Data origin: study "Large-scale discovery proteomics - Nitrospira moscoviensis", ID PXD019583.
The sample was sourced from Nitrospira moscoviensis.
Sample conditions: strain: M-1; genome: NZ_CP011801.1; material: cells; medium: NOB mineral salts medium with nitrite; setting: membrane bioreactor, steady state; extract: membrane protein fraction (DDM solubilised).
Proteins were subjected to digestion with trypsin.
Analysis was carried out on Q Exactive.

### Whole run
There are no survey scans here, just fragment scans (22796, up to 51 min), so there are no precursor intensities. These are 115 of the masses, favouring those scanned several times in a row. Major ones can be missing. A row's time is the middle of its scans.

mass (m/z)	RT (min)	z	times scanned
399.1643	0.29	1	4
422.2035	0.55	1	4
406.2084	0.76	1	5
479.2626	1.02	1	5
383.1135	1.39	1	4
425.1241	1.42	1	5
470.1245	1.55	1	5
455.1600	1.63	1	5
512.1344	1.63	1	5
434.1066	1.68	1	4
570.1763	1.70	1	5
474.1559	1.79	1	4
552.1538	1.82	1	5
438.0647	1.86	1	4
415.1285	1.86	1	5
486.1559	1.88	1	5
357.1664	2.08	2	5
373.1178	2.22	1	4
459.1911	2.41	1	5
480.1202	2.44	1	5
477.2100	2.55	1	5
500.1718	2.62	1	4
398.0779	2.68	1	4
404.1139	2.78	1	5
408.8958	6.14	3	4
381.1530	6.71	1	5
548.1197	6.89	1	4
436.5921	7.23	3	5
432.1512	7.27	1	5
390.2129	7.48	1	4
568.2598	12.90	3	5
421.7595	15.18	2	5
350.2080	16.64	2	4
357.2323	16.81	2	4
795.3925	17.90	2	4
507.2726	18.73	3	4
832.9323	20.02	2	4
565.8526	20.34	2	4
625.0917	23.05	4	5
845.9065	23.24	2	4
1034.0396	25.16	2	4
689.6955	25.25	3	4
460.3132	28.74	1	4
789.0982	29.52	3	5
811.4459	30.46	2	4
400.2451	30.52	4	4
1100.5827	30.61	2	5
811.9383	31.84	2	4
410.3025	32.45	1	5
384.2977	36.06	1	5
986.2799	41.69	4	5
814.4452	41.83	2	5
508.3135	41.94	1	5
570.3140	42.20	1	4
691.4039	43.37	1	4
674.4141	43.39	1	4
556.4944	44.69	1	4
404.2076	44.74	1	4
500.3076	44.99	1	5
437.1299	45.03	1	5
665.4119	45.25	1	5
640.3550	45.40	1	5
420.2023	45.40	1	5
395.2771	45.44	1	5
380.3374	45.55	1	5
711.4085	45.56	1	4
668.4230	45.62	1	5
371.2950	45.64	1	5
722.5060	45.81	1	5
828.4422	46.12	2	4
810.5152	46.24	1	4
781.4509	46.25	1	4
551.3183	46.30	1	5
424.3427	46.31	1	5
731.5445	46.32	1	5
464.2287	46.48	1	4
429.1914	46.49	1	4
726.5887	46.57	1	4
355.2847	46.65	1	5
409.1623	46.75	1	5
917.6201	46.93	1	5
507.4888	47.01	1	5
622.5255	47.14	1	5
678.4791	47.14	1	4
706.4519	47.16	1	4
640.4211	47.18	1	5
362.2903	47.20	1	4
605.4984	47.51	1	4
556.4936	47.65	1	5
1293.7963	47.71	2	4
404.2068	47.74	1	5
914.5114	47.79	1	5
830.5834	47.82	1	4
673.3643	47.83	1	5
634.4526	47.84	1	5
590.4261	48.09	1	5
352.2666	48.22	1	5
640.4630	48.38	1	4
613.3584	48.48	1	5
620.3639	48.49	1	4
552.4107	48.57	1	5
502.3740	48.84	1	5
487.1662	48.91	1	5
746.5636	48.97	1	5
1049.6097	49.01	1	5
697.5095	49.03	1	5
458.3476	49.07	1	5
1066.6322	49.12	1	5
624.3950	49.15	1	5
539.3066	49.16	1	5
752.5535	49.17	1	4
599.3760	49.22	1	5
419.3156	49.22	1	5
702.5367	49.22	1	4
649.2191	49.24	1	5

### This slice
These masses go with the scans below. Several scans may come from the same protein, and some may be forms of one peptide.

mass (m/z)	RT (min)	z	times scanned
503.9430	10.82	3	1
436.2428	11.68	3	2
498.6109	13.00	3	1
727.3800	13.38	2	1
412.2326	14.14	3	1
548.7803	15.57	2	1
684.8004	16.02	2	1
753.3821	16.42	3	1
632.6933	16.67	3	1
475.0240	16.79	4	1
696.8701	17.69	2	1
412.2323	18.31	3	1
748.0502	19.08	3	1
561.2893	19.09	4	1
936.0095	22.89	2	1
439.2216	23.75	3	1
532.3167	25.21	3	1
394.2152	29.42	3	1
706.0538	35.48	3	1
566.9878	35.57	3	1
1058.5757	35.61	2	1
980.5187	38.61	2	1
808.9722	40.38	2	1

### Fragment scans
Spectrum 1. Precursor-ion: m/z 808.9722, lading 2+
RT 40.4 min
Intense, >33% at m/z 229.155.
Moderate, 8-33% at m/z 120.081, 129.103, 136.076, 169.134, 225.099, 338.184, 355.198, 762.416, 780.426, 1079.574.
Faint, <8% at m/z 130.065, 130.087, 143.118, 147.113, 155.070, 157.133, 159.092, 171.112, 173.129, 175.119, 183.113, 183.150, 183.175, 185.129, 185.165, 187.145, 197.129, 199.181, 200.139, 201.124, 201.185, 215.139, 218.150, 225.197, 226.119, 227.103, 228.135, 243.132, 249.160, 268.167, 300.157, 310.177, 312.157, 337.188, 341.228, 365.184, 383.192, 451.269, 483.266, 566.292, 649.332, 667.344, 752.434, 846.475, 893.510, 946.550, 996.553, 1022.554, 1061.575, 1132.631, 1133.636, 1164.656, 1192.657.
Fragment assignments: {"y2": 229.155, "b2": 225.099, "b3": 338.184, "b4": 451.269, "b5": 566.292, "b6": 667.344, "b7": 780.426, "b8": 893.510, "b9": 1022.554, "b10": 1079.574, "b11": 1192.657, "b6-H2O": 649.332, "b7-H2O": 762.416, "b10-H2O": 1061.575, "a7": 752.434, "int. GL-CO": 143.118, "int. PV-CO": 169.134, "int. GL": 171.112, "int. TI-CO": 187.145, "int. PV": 197.129, "int. TI": 215.139, "int. LE": 243.132, "int. GLP": 268.167, "int. LEG": 300.157}
Ranking: {"SHLLDTILEGLPVPL": "firm, 99%"}
Source protein: GmrSD restriction endonucleases N-terminal domain-containing protein (NITMOv2_1306, A0A0K2GA33)

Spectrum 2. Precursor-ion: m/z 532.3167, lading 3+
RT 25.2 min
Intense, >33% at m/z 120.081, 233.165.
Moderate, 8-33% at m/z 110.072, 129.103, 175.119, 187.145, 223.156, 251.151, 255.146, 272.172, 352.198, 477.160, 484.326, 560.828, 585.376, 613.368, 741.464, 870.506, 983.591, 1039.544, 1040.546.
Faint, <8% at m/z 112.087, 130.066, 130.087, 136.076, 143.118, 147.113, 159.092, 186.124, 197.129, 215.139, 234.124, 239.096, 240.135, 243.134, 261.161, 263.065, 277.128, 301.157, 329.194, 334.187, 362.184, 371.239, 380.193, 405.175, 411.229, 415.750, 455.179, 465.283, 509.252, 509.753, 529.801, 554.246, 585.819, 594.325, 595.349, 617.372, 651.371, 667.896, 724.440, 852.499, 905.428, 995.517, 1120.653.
Fragment assignments: {"y1": 175.119, "y2": 272.172, "y3": 371.239, "y3^2": 186.124, "y4": 484.326, "y5": 613.368, "y6": 741.464, "y7": 870.506, "y8": 983.591, "y9": 1120.653, "y9^2": 560.828, "y10^2": 617.372, "y11^2": 667.896, "y12^2": 724.440, "b2": 261.161, "y2-NH3": 255.146, "y7-H2O": 852.499, "a2": 233.165, "int. LT-CO": 187.145, "int. VP": 197.129, "int. LT": 215.139, "int. IH-CO": 223.156, "int. LE": 243.134, "int. IH": 251.151, "int. TIH-H2O": 334.187, "int. TIH": 352.198, "int. HLE-H2O": 362.184, "int. HLE": 380.193, "int. LTIH": 465.283, "imm(H)": 110.072, "imm(R-NH3)": 112.087, "imm(F)": 120.081}
Ranking: {"FLTIHLEKELVPR": "firm, 99%"}
Source protein: Small ribosomal subunit protein bS6 (rpsF, A0A0K2G8Z5)

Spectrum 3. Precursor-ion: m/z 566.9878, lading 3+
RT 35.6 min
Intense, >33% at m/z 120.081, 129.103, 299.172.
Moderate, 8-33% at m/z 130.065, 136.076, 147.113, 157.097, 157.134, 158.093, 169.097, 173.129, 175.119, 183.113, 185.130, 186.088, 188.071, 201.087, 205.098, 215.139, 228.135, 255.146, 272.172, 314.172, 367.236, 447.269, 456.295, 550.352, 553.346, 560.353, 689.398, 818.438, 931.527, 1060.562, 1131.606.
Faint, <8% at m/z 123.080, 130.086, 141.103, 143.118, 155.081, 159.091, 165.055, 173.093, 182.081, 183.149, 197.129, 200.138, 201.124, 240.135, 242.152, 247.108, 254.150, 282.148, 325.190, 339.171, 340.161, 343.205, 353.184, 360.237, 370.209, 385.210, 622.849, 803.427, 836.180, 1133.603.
Fragment assignments: {"y1": 147.113, "y3": 360.237, "y4": 447.269, "y5": 560.353, "y6": 689.398, "y7": 818.438, "y8": 931.527, "y9": 1060.562, "y10": 1131.606, "y11^2": 622.849, "b2": 157.097, "y1-NH3": 130.086, "a2": 129.103, "int. LNA": 299.172, "int. IAE": 314.172, "int. NAIA": 370.209, "int. AIAE": 385.210}
Ranking: {"GVLNAIAEIEELSGRK": "firm, 99%"}
Source protein: Methylaspartate mutase (NITMOv2_3302, A0A0K2GFF6)

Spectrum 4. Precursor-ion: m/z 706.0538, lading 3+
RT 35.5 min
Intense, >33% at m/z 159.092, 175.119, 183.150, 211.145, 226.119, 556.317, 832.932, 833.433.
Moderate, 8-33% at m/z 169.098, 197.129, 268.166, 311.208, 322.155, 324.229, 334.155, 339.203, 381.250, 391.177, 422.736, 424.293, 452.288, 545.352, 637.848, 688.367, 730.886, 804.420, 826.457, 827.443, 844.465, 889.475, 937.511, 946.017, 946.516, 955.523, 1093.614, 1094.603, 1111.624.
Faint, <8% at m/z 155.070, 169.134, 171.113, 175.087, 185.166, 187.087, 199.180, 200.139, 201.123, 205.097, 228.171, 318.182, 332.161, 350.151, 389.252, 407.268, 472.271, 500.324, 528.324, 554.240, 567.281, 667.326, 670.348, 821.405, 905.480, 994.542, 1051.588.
Fragment assignments: {"y1": 175.119, "y4": 545.352, "y7": 844.465, "y7^2": 422.736, "y8^2": 472.271, "y10": 1111.624, "y10^2": 556.317, "y11^2": 637.848, "y12^2": 730.886, "y13^2": 804.420, "y14^2": 832.932, "y15^2": 889.475, "y16^2": 946.017, "y17^2": 994.542, "b3": 226.119, "b4": 339.203, "b5": 452.288, "y4-NH3": 528.324, "y7-H2O": 826.457, "y7-NH3": 827.443, "y10-H2O": 1093.614, "y10-NH3": 1094.603, "y16-NH3^2": 937.511, "a4": 311.208, "a5": 424.293, "int. AP": 169.098, "int. VP-CO": 169.134, "int. LG": 171.113, "int. PL-CO": 183.150, "int. VP": 197.129, "int. GF": 205.097, "int. PL": 211.145, "int. PAV": 268.166, "int. LGF": 318.182, "int. WY-CO": 322.155, "int. PLL": 324.229, "int. YPA": 332.161, "int. FW": 334.155, "int. WY": 350.151, "int. PLLG": 381.250, "int. GFW": 391.177, "int. GFWY": 554.240, "int. PAVPSD": 567.281, "int. PSDTLR": 670.348, "imm(W)": 159.092, "y14^2 13C": 833.433, "y16^2 13C": 946.516}
Ranking: {"GAPLLGFWYPAVPSDTLRR": "firm, 99%"}
Source protein: Rieske iron-sulfur protein (NITMOv2_4519, A0A0K2GIW0)

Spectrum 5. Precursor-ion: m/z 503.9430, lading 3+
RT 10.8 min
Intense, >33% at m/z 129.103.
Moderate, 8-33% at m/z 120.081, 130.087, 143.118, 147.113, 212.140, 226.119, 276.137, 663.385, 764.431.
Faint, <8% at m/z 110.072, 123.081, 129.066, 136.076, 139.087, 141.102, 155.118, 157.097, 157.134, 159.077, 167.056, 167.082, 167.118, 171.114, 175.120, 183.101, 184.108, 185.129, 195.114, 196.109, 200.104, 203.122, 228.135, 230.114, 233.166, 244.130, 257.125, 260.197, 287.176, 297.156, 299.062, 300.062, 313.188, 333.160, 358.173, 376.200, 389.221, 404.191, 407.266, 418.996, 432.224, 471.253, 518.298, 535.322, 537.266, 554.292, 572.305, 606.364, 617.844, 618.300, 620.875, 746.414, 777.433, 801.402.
Fragment assignments: {"y1": 147.113, "y2": 260.197, "y3": 407.266, "y4": 535.322, "y5": 606.364, "y6": 663.385, "y7": 764.431, "y12^2": 617.844, "b2": 276.137, "b3": 333.160, "b3^2": 167.082, "b4": 432.224, "b6": 618.300, "y1-H2O": 129.103, "y1-NH3": 130.087, "y4-NH3": 518.298, "y7-H2O": 746.414, "b2-CH4SO": 212.140, "b6-CH4SO": 554.292, "int. GVA": 228.135, "int. TGA": 230.114, "int. GAQ": 257.125, "int. TGAQ": 358.173, "int. QFI": 389.221, "int. GAQF": 404.191, "imm(F)": 120.081}
Ranking: {"M[Oxidation]KGVADKTGAQFIK": "firm, 99%"}
Source protein: Small ribosomal subunit protein bS6 (rpsF, A0A0K2G8Z5)

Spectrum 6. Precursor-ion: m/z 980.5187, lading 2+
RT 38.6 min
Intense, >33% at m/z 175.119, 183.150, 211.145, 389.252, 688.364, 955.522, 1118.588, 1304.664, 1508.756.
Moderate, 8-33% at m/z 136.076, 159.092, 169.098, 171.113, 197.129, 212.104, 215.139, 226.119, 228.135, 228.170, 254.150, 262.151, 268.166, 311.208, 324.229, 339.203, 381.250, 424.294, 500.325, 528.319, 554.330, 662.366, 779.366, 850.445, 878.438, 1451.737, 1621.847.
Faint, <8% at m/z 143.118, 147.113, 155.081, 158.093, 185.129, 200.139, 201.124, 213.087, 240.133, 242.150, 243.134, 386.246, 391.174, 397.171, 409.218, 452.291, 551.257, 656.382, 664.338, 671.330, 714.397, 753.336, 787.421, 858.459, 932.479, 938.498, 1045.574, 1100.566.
Relative to scan 4, this peptide measures about 156.12 Da lighter. Recurring here: that scan's b3, b4, b5 and y1. Moved by the same mass: scan 4's y7 to 688.364 (y6 here), y10 to 955.522 (y9 here).
Fragment assignments: {"y1": 175.119, "y3": 389.252, "y6": 688.364, "y9": 955.522, "y10": 1118.588, "y11": 1304.664, "y12": 1451.737, "y13": 1508.756, "y14": 1621.847, "b3": 226.119, "b4": 339.203, "b5": 452.291, "b7": 656.382, "y1-NH3": 158.093, "y6-NH3": 671.330, "y9-NH3": 938.498, "y10-H2O": 1100.566, "a4": 311.208, "a5": 424.294, "int. LG-CO": 143.118, "int. AP": 169.098, "int. LG": 171.113, "int. PL-CO": 183.150, "int. VP": 197.129, "int. PL": 211.145, "int. TL": 215.139, "int. PAV": 268.166, "int. PLL": 324.229, "int. PLLG": 381.250, "int. GFW": 391.174, "int. PLLGF": 528.319, "int. PLLGFW": 714.397, "imm(Y)": 136.076, "imm(W)": 159.092}
Ranking: {"GAPLLGFWYPAVPSDTLR": "firm, 99%"}
Source protein: Rieske iron-sulfur protein (NITMOv2_4519, A0A0K2GIW0)

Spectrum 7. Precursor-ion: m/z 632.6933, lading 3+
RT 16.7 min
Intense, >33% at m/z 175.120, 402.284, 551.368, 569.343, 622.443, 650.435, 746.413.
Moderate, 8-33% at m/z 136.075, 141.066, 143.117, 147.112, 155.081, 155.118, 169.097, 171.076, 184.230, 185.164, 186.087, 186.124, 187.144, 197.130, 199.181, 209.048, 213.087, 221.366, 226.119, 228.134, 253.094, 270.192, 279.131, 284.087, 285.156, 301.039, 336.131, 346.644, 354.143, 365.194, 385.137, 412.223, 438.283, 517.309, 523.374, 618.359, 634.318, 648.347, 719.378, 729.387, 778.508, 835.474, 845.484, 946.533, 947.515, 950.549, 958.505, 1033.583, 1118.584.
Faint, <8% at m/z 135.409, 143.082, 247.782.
Fragment assignments: {"y1": 175.120, "y3": 402.284, "y4": 517.309, "y5": 618.359, "y6": 746.413, "y7": 845.484, "y8": 946.533, "y10": 1118.584, "b2": 270.192, "b4": 438.283, "b5": 551.368, "b6": 650.435, "b9": 950.549, "y6-NH3": 729.387, "y6-NH3^2": 365.194, "b10-H2O": 1033.583, "a5": 523.374, "a6": 622.443, "int. PA": 169.097, "int. QG": 186.087, "int. VQ": 228.134, "int. VQG": 285.156}
Ranking: {"RIPALVQGDTVQTDKVR": "firm, 99%"}
Source protein: Rieske iron-sulfur protein (NITMOv2_4519, A0A0K2GIW0)

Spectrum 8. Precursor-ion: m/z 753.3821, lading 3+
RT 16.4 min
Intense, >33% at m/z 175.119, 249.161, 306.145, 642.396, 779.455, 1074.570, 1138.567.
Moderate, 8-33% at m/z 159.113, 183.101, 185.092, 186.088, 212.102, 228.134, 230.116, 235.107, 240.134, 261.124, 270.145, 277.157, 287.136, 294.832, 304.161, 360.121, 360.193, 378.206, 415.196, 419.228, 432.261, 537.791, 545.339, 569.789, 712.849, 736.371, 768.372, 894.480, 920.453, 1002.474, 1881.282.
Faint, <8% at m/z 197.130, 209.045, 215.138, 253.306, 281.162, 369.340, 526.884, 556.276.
Fragment assignments: {"y1": 175.119, "y2": 304.161, "y3": 432.261, "y4": 545.339, "y5": 642.396, "y6": 779.455, "y7": 894.480, "y9": 1138.567, "y9^2": 569.789, "y12^2": 712.849, "y16^2": 920.453, "b3": 306.145, "b4": 419.228, "y2-NH3": 287.136, "y9-CH4SO": 1074.570, "y9-CH4SO^2": 537.791, "y13-NH3^2": 768.372, "int. GQ": 186.088, "int. LT-H2O": 197.130, "int. LT": 215.138, "int. VQ": 228.134, "int. AY": 235.107, "int. YL-CO": 249.161, "int. YL": 277.157, "int. PM[Oxidation]D": 360.121, "int. QTGQ": 415.196}
Ranking: {"AAYLTSVQTGQPM[Oxidation]DHPLKER": "firm, 98%"}
Source protein: Rieske iron-sulfur protein (NITMOv2_4519, A0A0K2GIW0)

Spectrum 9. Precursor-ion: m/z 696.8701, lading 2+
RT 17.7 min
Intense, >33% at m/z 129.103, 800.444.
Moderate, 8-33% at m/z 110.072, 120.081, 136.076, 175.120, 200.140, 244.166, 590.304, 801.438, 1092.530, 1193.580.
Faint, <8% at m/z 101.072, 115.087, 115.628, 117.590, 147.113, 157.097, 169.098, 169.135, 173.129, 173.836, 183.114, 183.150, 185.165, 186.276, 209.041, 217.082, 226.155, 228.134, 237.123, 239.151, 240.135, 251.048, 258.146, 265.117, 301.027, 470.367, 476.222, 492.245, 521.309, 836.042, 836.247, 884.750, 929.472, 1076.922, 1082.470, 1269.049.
Fragment assignments: {"y1": 175.120, "y5": 590.304, "y7": 800.444, "y8": 929.472, "y9": 1092.530, "y10": 1193.580, "b2": 200.140, "y4-NH3": 476.222, "b2-NH3": 183.114, "imm(F)": 120.081, "imm(Y)": 136.076}
Ranking: {"AKTYEPIPNGFR": "firm, 99%"}
Source protein: Rieske iron-sulfur protein (NITMOv2_4519, A0A0K2GIW0)

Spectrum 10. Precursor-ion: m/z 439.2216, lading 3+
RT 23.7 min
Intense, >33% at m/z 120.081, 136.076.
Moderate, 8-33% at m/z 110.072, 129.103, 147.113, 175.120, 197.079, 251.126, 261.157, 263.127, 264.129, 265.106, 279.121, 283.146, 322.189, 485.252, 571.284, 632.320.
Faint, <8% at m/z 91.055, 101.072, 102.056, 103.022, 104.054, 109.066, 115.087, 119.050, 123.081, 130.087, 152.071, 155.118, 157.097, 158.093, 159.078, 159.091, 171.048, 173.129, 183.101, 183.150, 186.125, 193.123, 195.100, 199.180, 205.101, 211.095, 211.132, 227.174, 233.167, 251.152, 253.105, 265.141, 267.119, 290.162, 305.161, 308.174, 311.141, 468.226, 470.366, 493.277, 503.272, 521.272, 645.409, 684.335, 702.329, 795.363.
Fragment assignments: {"y1": 175.120, "y2": 322.189, "y3": 485.252, "y4": 632.320, "b2": 186.125, "b5": 521.272, "b6": 684.335, "y1-NH3": 158.093, "y2-NH3": 305.161, "y3-NH3": 468.226, "a5": 493.277, "int. GT": 159.078, "int. YF-CO": 283.146, "int. YF": 311.141, "imm(F)": 120.081, "imm(Y)": 136.076}
Ranking: {"KGTYAYFYFR": "firm, 99%"}
Source protein: Small ribosomal subunit protein bS6 (rpsF, A0A0K2G8Z5)

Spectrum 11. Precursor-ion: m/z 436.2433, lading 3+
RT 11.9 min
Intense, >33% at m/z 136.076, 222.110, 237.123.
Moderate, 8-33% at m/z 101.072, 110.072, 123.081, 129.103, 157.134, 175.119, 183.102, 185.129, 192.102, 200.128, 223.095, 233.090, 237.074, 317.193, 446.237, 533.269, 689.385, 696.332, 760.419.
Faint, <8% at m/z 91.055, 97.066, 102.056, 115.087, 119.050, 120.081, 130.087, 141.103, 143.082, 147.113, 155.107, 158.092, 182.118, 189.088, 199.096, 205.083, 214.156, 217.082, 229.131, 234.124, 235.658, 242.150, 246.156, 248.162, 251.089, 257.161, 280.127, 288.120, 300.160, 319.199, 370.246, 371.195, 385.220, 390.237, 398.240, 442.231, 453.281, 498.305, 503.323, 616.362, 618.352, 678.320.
Fragment assignments: no assignments
Ranking: no reliable match

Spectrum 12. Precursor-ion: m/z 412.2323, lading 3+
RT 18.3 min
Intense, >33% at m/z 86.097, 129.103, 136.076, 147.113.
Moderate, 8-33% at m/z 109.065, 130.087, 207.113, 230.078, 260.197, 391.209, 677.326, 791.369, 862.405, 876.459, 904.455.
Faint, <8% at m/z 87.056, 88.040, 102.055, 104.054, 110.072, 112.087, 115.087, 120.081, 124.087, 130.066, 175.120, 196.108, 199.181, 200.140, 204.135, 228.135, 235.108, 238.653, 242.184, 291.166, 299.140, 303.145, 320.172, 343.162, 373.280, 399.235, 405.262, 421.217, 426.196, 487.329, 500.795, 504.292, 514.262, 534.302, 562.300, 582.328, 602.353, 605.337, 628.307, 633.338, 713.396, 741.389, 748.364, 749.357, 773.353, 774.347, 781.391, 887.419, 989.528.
Fragment assignments: {"y1": 147.113, "y2": 260.197, "y3": 373.280, "y4": 487.329, "y5": 602.353, "y8^2": 500.795, "y9^2": 582.328, "b2": 235.108, "b3": 391.209, "b3^2": 196.108, "b4": 504.292, "b5": 633.338, "b6": 748.364, "b7": 862.405, "y1-H2O": 129.103, "y1-NH3": 130.087, "a2": 207.113, "a5": 605.337, "int. NI-CO": 200.140, "int. NI": 228.135, "int. DN": 230.078, "int. YR": 320.172, "int. DNI": 343.162, "int. RLE": 399.235, "int. RLED": 514.262, "int. YRLE": 562.300, "imm(L/I)": 86.097, "imm(N)": 87.056, "imm(D)": 88.040, "imm(E)": 102.055, "imm(R-NH3)": 112.087, "imm(Y)": 136.076}
Ranking: {"AYRLEDNIIK": "firm, 99%"}
Source protein: Small ribosomal subunit protein bS6 (rpsF, A0A0K2G8Z5)

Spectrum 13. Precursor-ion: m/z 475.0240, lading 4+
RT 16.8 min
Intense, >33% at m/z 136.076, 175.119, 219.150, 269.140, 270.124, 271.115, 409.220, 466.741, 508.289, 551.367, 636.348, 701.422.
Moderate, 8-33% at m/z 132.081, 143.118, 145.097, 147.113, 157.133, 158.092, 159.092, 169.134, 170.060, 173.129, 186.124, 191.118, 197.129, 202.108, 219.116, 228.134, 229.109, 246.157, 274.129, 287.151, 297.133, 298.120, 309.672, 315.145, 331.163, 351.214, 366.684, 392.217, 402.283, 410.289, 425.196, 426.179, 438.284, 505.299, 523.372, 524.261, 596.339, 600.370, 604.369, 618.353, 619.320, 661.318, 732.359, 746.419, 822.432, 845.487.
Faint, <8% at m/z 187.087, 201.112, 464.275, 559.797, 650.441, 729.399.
Fragment assignments: {"y1": 175.119, "y3": 402.283, "y6": 746.419, "y7": 845.487, "y10^2": 559.797, "b4": 438.284, "b5": 551.367, "b6": 650.441, "y1-NH3": 158.092, "y6-NH3": 729.399, "a4": 410.289, "a5": 523.372}
Ranking: {"RIPALVQGDTVQTDKVR at M+1": "firm, 99%"}
Source protein: Rieske iron-sulfur protein (NITMOv2_4519, A0A0K2GIW0)

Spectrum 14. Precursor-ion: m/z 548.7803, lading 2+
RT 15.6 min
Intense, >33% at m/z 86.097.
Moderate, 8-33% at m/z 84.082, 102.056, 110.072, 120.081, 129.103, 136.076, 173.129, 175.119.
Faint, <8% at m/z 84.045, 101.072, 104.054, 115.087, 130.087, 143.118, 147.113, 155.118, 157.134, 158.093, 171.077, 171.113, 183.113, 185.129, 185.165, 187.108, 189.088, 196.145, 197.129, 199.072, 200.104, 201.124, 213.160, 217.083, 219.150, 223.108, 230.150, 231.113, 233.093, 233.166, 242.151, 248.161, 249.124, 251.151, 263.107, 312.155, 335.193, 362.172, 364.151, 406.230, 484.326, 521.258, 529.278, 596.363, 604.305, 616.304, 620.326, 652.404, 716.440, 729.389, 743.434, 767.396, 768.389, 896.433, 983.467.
Fragment assignments: {"y1": 147.113, "y2": 248.161, "y3": 335.193, "y4": 406.230, "y5": 521.258, "y6": 620.326, "y7": 767.396, "y8": 896.433, "y9": 983.467, "b2": 201.124, "y1-H2O": 129.103, "y1-NH3": 130.087, "y2-H2O": 230.150, "b2-H2O": 183.113, "b3-H2O": 312.155, "a2": 173.129, "int. ST-H2O": 171.077, "int. ST": 189.088, "int. SE-H2O": 199.072, "int. SE": 217.083, "int. FVD": 362.172, "int. SEF": 364.151, "imm(E-H2O)": 84.045, "imm(K-NH3)": 84.082, "imm(L/I)": 86.097, "imm(E)": 102.056, "imm(F)": 120.081}
Ranking: {"ISEFVDASTK": "firm, 99%"}
Source protein: GmrSD restriction endonucleases N-terminal domain-containing protein (NITMOv2_1306, A0A0K2GA33)

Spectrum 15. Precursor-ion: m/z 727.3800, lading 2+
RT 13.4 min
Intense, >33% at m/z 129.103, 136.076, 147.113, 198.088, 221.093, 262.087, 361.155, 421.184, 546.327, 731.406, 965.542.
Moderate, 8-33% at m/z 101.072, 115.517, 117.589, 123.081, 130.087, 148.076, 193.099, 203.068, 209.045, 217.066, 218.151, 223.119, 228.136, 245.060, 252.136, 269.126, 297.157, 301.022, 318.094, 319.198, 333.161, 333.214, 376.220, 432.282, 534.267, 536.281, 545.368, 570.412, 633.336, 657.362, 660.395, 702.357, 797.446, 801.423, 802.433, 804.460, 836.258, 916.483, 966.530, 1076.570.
Fragment assignments: {"y1": 147.113, "y3": 333.214, "y4": 432.282, "y5": 545.368, "y6": 660.395, "y7": 797.446, "y9": 965.542, "b2": 262.087, "b3": 361.155, "y1-H2O": 129.103, "y1-NH3": 130.087, "y10-NH3": 1076.570, "b2-CH4SO": 198.088, "b2-NH3": 245.060, "b3-CH4SO": 297.157, "a3": 333.161, "int. PAHD": 421.184, "int. PAHDI": 534.267, "int. PAHDIV": 633.336, "imm(Q)": 101.072}
Ranking: {"M[Oxidation]NVQPAHDIVSVK": "firm, 99%"}
Source protein: Rieske iron-sulfur protein (NITMOv2_4519, A0A0K2GIW0)

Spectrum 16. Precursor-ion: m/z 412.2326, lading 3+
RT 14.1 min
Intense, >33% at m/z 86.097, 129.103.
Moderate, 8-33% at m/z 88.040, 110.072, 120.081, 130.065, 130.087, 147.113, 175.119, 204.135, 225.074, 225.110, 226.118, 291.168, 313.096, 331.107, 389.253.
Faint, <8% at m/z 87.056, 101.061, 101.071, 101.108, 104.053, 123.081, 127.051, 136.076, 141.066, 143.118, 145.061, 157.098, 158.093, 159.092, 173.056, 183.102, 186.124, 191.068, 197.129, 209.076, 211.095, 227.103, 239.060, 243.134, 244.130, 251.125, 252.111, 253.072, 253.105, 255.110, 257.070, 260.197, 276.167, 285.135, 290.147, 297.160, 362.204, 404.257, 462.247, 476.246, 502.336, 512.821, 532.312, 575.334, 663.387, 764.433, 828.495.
Compared with scan 5, the neutral mass is about 275.13 Da lighter. Shared peaks include that scan's y1, y2, y6 and y7. Shifted by that mass: that scan's b4 to 157.098 (b2 here).
Fragment assignments: {"y1": 147.113, "y2": 260.197, "y3^2": 204.135, "y6": 663.387, "y7": 764.433, "b2": 157.098, "y1-NH3": 130.087, "y3-H2O": 389.253, "a2": 129.103, "imm(L/I)": 86.097, "imm(D)": 88.040, "imm(Q)": 101.071, "imm(K)": 101.108, "imm(F)": 120.081}
Ranking: {"GVADKTGAQFIK": "firm, 99%"}
Source protein: Small ribosomal subunit protein bS6 (rpsF, A0A0K2G8Z5)

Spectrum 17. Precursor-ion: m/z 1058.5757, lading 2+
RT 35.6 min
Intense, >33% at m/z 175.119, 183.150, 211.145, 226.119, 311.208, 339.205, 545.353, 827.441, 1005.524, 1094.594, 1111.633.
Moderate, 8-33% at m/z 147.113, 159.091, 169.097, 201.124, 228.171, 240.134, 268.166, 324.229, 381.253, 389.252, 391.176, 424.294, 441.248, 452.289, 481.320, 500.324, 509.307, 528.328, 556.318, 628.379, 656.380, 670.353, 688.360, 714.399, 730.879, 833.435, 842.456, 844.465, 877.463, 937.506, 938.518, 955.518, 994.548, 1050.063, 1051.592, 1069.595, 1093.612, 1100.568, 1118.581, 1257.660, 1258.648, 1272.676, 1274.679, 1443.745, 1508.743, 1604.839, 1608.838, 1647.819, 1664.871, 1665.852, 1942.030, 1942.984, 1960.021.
The same neutral mass as scan 4, at another charge and at about the same time. The peaks in common include that scan's b5, y1, y4, y7, y10, y10^2, y12^2 and y17^2.
Fragment assignments: {"y1": 175.119, "y4": 545.353, "y7": 844.465, "y10": 1111.633, "y10^2": 556.318, "y11": 1274.679, "y12^2": 730.879, "y14": 1664.871, "y17^2": 994.548, "b3": 226.119, "b4": 339.205, "b5": 452.289, "b6": 509.307, "b7": 656.380, "b8": 842.456, "b9": 1005.524, "b12": 1272.676, "b18": 1942.030, "y4-NH3": 528.328, "y7-NH3": 827.441, "y10-H2O": 1093.612, "y10-NH3": 1094.594, "y11-NH3": 1257.660, "y12-NH3": 1443.745, "y14-NH3": 1647.819, "y16-NH3^2": 937.506, "a4": 311.208, "a5": 424.294, "parent-NH3^2": 1050.063, "int. AP": 169.097, "int. PL-CO": 183.150, "int. PL": 211.145, "int. PAV": 268.166, "int. PLL": 324.229, "int. PLLG": 381.253, "int. GFW": 391.176, "int. PSDTLR": 670.353, "int. PLLGFW": 714.399, "imm(W)": 159.091}
Ranking: {"GAPLLGFWYPAVPSDTLRR": "firm, 99%"}
Source protein: Rieske iron-sulfur protein (NITMOv2_4519, A0A0K2GIW0)

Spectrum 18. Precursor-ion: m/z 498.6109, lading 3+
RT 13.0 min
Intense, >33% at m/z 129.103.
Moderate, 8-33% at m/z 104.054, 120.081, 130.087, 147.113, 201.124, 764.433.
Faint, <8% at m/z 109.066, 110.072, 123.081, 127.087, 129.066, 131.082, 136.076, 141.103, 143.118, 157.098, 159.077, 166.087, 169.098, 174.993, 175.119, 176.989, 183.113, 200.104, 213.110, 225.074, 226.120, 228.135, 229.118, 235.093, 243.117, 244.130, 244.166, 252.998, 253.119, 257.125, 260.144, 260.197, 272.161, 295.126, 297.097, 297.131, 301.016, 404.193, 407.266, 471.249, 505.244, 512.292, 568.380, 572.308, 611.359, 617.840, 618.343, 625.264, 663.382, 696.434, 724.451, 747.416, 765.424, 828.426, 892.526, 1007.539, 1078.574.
Relative to scan 5, the neutral mass is about 16.00 Da lighter. Recurring here: scan 5's y1, y2, y3, y6, y7 and y12^2. Moved by the same mass: that scan's b2 to 260.144.
Fragment assignments: {"y1": 147.113, "y2": 260.197, "y3": 407.266, "y6": 663.382, "y7": 764.433, "y8": 892.526, "y9": 1007.539, "y10": 1078.574, "y12^2": 617.840, "b2": 260.144, "y1-H2O": 129.103, "y1-NH3": 130.087, "y7-NH3": 747.416, "b2-NH3": 243.117, "b4-NH3^2": 200.104, "b10-H2O^2": 471.249, "int. GVA": 228.135, "int. GAQ": 257.125, "int. GAQF": 404.193, "imm(M)": 104.054, "imm(F)": 120.081, "y12^2 13C": 618.343}
Ranking: {"MKGVADKTGAQFIK": "firm, 99%"}
Source protein: Small ribosomal subunit protein bS6 (rpsF, A0A0K2G8Z5)

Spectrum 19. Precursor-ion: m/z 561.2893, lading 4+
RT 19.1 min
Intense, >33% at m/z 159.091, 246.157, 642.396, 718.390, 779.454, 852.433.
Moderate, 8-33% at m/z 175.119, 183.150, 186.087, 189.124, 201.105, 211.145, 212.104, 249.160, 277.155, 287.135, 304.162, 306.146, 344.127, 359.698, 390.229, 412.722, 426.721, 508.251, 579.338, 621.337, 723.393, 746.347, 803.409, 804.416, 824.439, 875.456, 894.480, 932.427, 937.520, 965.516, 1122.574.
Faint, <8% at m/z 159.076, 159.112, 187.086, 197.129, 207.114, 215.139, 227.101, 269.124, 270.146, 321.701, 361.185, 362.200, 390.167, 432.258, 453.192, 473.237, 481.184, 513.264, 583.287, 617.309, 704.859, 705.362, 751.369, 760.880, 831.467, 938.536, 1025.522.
Compared with scan 8, the neutral mass is about 16.00 Da lighter. Recurring here: that scan's b3, y1, y2, y3, y5, y6 and y7. Shifted by that mass, divided by the ion's charge: scan 8's y9 to 1122.574, y12^2 to 704.859.
Fragment assignments: {"y1": 175.119, "y2": 304.162, "y3": 432.258, "y5": 642.396, "y5^2": 321.701, "y6": 779.454, "y6^2": 390.229, "y7": 894.480, "y8": 1025.522, "y8^2": 513.264, "y9": 1122.574, "y12^2": 704.859, "b3": 306.146, "y2-NH3": 287.135, "y10-NH3^2": 617.309, "int. PMD": 344.127, "int. PMDH": 481.184, "y12^2 13C": 705.362}
Ranking: {"AAYLTSVQTGQPMDHPLKER": "firm, 99%"}
Source protein: Rieske iron-sulfur protein (NITMOv2_4519, A0A0K2GIW0)
Likely also present: IRHTASGELPLFDAR, charge 3, m/z 561.64; its peaks: y2 246.157, y3 361.185, y4 508.251, b5 579.338, y5 621.337, y6 718.390, b7 723.393, b8 852.433, b9 965.516

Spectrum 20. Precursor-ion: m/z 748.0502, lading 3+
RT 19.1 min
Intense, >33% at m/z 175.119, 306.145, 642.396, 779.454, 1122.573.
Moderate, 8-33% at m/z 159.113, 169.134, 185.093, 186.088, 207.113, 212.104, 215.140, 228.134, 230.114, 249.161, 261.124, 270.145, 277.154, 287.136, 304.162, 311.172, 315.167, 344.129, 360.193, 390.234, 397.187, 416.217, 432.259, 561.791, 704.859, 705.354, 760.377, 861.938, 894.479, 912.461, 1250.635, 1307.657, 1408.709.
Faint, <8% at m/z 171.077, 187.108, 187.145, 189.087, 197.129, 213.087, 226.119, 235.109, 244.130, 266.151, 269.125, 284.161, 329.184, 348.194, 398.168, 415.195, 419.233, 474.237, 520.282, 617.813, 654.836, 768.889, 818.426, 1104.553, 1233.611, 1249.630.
The same neutral mass as scan 19, in a different charge state and at about the same time. Shared peaks include scan 19's y2, y3, y5, y6, y6^2, y7, y9 and y12^2.
Fragment assignments: {"y1": 175.119, "y2": 304.162, "y3": 432.259, "y5": 642.396, "y6": 779.454, "y6^2": 390.234, "y7": 894.479, "y9": 1122.573, "y9^2": 561.791, "y10": 1250.635, "y11": 1307.657, "y12": 1408.709, "y12^2": 704.859, "y13^2": 768.889, "y14^2": 818.426, "y15^2": 861.938, "y16^2": 912.461, "b3": 306.145, "b4": 419.233, "b5": 520.282, "y2-NH3": 287.136, "y9-H2O": 1104.553, "y10-NH3": 1233.611, "y13-NH3^2": 760.377, "int. SV-CO": 159.113, "int. TS-H2O": 171.077, "int. GQ": 186.088, "int. SV": 187.108, "int. LT-CO": 187.145, "int. TS": 189.087, "int. LT-H2O": 197.129, "int. AY-CO": 207.113, "int. QT-H2O": 212.104, "int. LT": 215.140, "int. QP": 226.119, "int. VQ": 228.134, "int. QT": 230.114, "int. AY": 235.109, "int. YL-CO": 249.161, "int. YL": 277.154, "int. VQT-H2O": 311.172, "int. SVQ": 315.167, "int. VQT": 329.184, "int. PMD": 344.129, "int. AYL": 348.194, "int. QTGQ": 415.195, "int. TSVQ": 416.217}
Ranking: {"AAYLTSVQTGQPMDHPLKER": "firm, 99%"}
Source protein: Rieske iron-sulfur protein (NITMOv2_4519, A0A0K2GIW0)

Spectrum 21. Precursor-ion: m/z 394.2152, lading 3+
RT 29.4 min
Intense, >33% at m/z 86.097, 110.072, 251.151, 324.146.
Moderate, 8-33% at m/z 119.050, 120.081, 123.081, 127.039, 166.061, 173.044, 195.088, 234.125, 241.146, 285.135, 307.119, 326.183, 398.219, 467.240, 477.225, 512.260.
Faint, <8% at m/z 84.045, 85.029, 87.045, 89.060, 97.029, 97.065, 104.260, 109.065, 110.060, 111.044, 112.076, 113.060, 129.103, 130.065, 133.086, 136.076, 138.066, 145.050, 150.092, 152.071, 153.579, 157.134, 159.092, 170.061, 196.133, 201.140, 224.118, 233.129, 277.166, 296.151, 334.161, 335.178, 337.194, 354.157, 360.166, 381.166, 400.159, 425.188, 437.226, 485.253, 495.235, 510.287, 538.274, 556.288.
Fragment assignments: {"y3": 326.183, "y4": 512.260, "b2": 251.151, "b3": 398.219, "b4": 485.253, "b5": 556.288, "b4-H2O": 467.240, "b4-H2O^2": 234.125, "b5-H2O": 538.274, "int. HG": 195.088, "int. HF": 285.135, "int. WH-CO": 296.151, "int. WH": 324.146, "int. WHG": 381.166, "imm(L/I)": 86.097, "imm(H)": 110.072, "imm(F)": 120.081, "imm(W)": 159.092}
Ranking: {"IHFSALWHGL": "firm, 99%"}
Source protein: Rieske iron-sulfur protein (NITMOv2_4519, A0A0K2GIW0)

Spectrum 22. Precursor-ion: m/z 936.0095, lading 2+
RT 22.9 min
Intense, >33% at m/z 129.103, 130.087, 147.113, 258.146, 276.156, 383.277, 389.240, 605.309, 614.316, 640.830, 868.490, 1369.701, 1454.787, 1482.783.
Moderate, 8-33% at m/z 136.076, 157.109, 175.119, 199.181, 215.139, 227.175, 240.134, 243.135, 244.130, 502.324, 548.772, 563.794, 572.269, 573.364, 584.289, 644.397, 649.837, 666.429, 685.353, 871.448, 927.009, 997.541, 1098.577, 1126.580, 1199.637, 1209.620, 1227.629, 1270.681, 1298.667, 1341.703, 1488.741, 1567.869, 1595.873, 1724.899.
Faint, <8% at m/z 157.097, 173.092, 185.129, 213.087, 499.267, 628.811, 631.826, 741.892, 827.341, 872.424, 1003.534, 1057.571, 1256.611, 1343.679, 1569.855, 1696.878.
Fragment assignments: {"y1": 147.113, "y2": 276.156, "y3": 389.240, "y4": 502.324, "y5": 573.364, "y6": 644.397, "y9": 1003.534, "y14": 1488.741, "b2": 227.175, "b3": 383.277, "b6": 666.429, "b8": 868.490, "b9": 997.541, "b9^2": 499.267, "b10": 1126.580, "b10^2": 563.794, "b11": 1227.629, "b11^2": 614.316, "b12": 1298.667, "b12^2": 649.837, "b13": 1369.701, "b13^2": 685.353, "b14": 1482.783, "b14^2": 741.892, "b15": 1595.873, "b16": 1724.899, "y1-H2O": 129.103, "y1-NH3": 130.087, "y2-H2O": 258.146, "b11-H2O": 1209.620, "b11-H2O^2": 605.309, "b12-H2O^2": 640.830, "a2": 199.181, "a10": 1098.577, "a11": 1199.637, "a13": 1341.703, "a14": 1454.787, "a15": 1567.869, "parent-H2O^2": 927.009, "int. TA": 173.092, "int. AL": 185.129, "int. IE-CO": 215.139, "int. IE": 243.135, "int. TAA": 244.130}
Ranking: {"IIRPSVSDEETAALIEK": "firm, 99%"}
Source protein: Small ribosomal subunit protein bS6 (rpsF, A0A0K2G8Z5)

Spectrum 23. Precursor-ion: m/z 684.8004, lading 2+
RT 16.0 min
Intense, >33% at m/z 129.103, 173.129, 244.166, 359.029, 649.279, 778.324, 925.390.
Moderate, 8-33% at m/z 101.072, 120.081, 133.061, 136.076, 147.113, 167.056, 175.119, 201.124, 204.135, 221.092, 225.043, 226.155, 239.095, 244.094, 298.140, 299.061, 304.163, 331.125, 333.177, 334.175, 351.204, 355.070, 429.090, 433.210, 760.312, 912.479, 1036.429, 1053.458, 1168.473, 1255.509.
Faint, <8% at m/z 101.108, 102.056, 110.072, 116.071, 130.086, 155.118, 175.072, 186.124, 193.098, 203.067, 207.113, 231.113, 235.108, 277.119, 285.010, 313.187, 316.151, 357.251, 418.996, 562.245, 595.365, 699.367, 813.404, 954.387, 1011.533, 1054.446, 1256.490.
Fragment assignments: {"y1": 175.119, "y2": 304.163, "y3": 433.210, "y4": 562.245, "y5": 649.279, "y6": 778.324, "y7": 925.390, "y8": 1053.458, "y9": 1168.473, "y10": 1255.509, "b2": 201.124, "b3": 316.151, "y6-H2O": 760.312, "y8-NH3": 1036.429, "b3-H2O": 298.140, "a2": 173.129, "int. SDQ": 331.125, "imm(Q)": 101.072, "imm(E)": 102.056, "imm(F)": 120.081}
Ranking: {"LSDQFESEEER": "firm, 99%"}
Source protein: GmrSD restriction endonucleases N-terminal domain-containing protein (NITMOv2_1306, A0A0K2GA33)

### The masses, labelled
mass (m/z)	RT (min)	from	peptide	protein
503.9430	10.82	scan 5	M[Oxidation]KGVADKTGAQFIK	rpsF
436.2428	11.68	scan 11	unknown	-
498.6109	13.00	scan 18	MKGVADKTGAQFIK	rpsF
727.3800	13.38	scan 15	M[Oxidation]NVQPAHDIVSVK	Rieske iron-sulfur protein (A0A0K2GIW0)
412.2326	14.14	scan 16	GVADKTGAQFIK	rpsF
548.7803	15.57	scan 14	ISEFVDASTK	GmrSD restriction endonucleases N-terminal domain-containing protein (A0A0K2GA33)
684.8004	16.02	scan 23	LSDQFESEEER	GmrSD restriction endonucleases N-terminal domain-containing protein (A0A0K2GA33)
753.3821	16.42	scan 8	AAYLTSVQTGQPM[Oxidation]DHPLKER	Rieske iron-sulfur protein (A0A0K2GIW0)
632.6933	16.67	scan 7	RIPALVQGDTVQTDKVR	Rieske iron-sulfur protein (A0A0K2GIW0)
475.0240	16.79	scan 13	RIPALVQGDTVQTDKVR at M+1	Rieske iron-sulfur protein (A0A0K2GIW0)
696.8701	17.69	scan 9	AKTYEPIPNGFR	Rieske iron-sulfur protein (A0A0K2GIW0)
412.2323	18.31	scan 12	AYRLEDNIIK	rpsF
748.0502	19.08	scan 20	AAYLTSVQTGQPMDHPLKER	Rieske iron-sulfur protein (A0A0K2GIW0)
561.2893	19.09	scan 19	AAYLTSVQTGQPMDHPLKER	Rieske iron-sulfur protein (A0A0K2GIW0)
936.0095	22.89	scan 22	IIRPSVSDEETAALIEK	rpsF
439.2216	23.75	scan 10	KGTYAYFYFR	rpsF
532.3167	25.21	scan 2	FLTIHLEKELVPR	rpsF
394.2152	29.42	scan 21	IHFSALWHGL	Rieske iron-sulfur protein (A0A0K2GIW0)
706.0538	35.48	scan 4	GAPLLGFWYPAVPSDTLRR	Rieske iron-sulfur protein (A0A0K2GIW0)
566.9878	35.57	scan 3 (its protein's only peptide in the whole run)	GVLNAIAEIEELSGRK	Methylaspartate mutase (A0A0K2GFF6) (rests on one peptide)
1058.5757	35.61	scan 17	GAPLLGFWYPAVPSDTLRR	Rieske iron-sulfur protein (A0A0K2GIW0)
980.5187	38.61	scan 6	GAPLLGFWYPAVPSDTLR	Rieske iron-sulfur protein (A0A0K2GIW0)
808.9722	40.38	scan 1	SHLLDTILEGLPVPL	GmrSD restriction endonucleases N-terminal domain-containing protein (A0A0K2GA33)

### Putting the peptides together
- Scans 1, 14 and 23: 3 peptides of GmrSD restriction endonucleases N-terminal domain-containing protein (NITMOv2_1306, A0A0K2GA33). These scans cover residues 41-55 and 309-329 of its 352 residues.
- Scans 2, 5, 10, 12, 16, 18 and 22: 6 peptides of Small ribosomal subunit protein bS6 (rpsF, A0A0K2G8Z5). These scans cover residues 9-39, 57-66 and 78-100 of its 115 residues.
- Scans 4, 6, 7, 8, 9, 13, 15, 17, 19, 20 and 21: 7 peptides of Rieske iron-sulfur protein (NITMOv2_4519, A0A0K2GIW0). These scans cover residues 1-32, 96-112, 195-206, 269-278 and 334-353 of its 360 residues.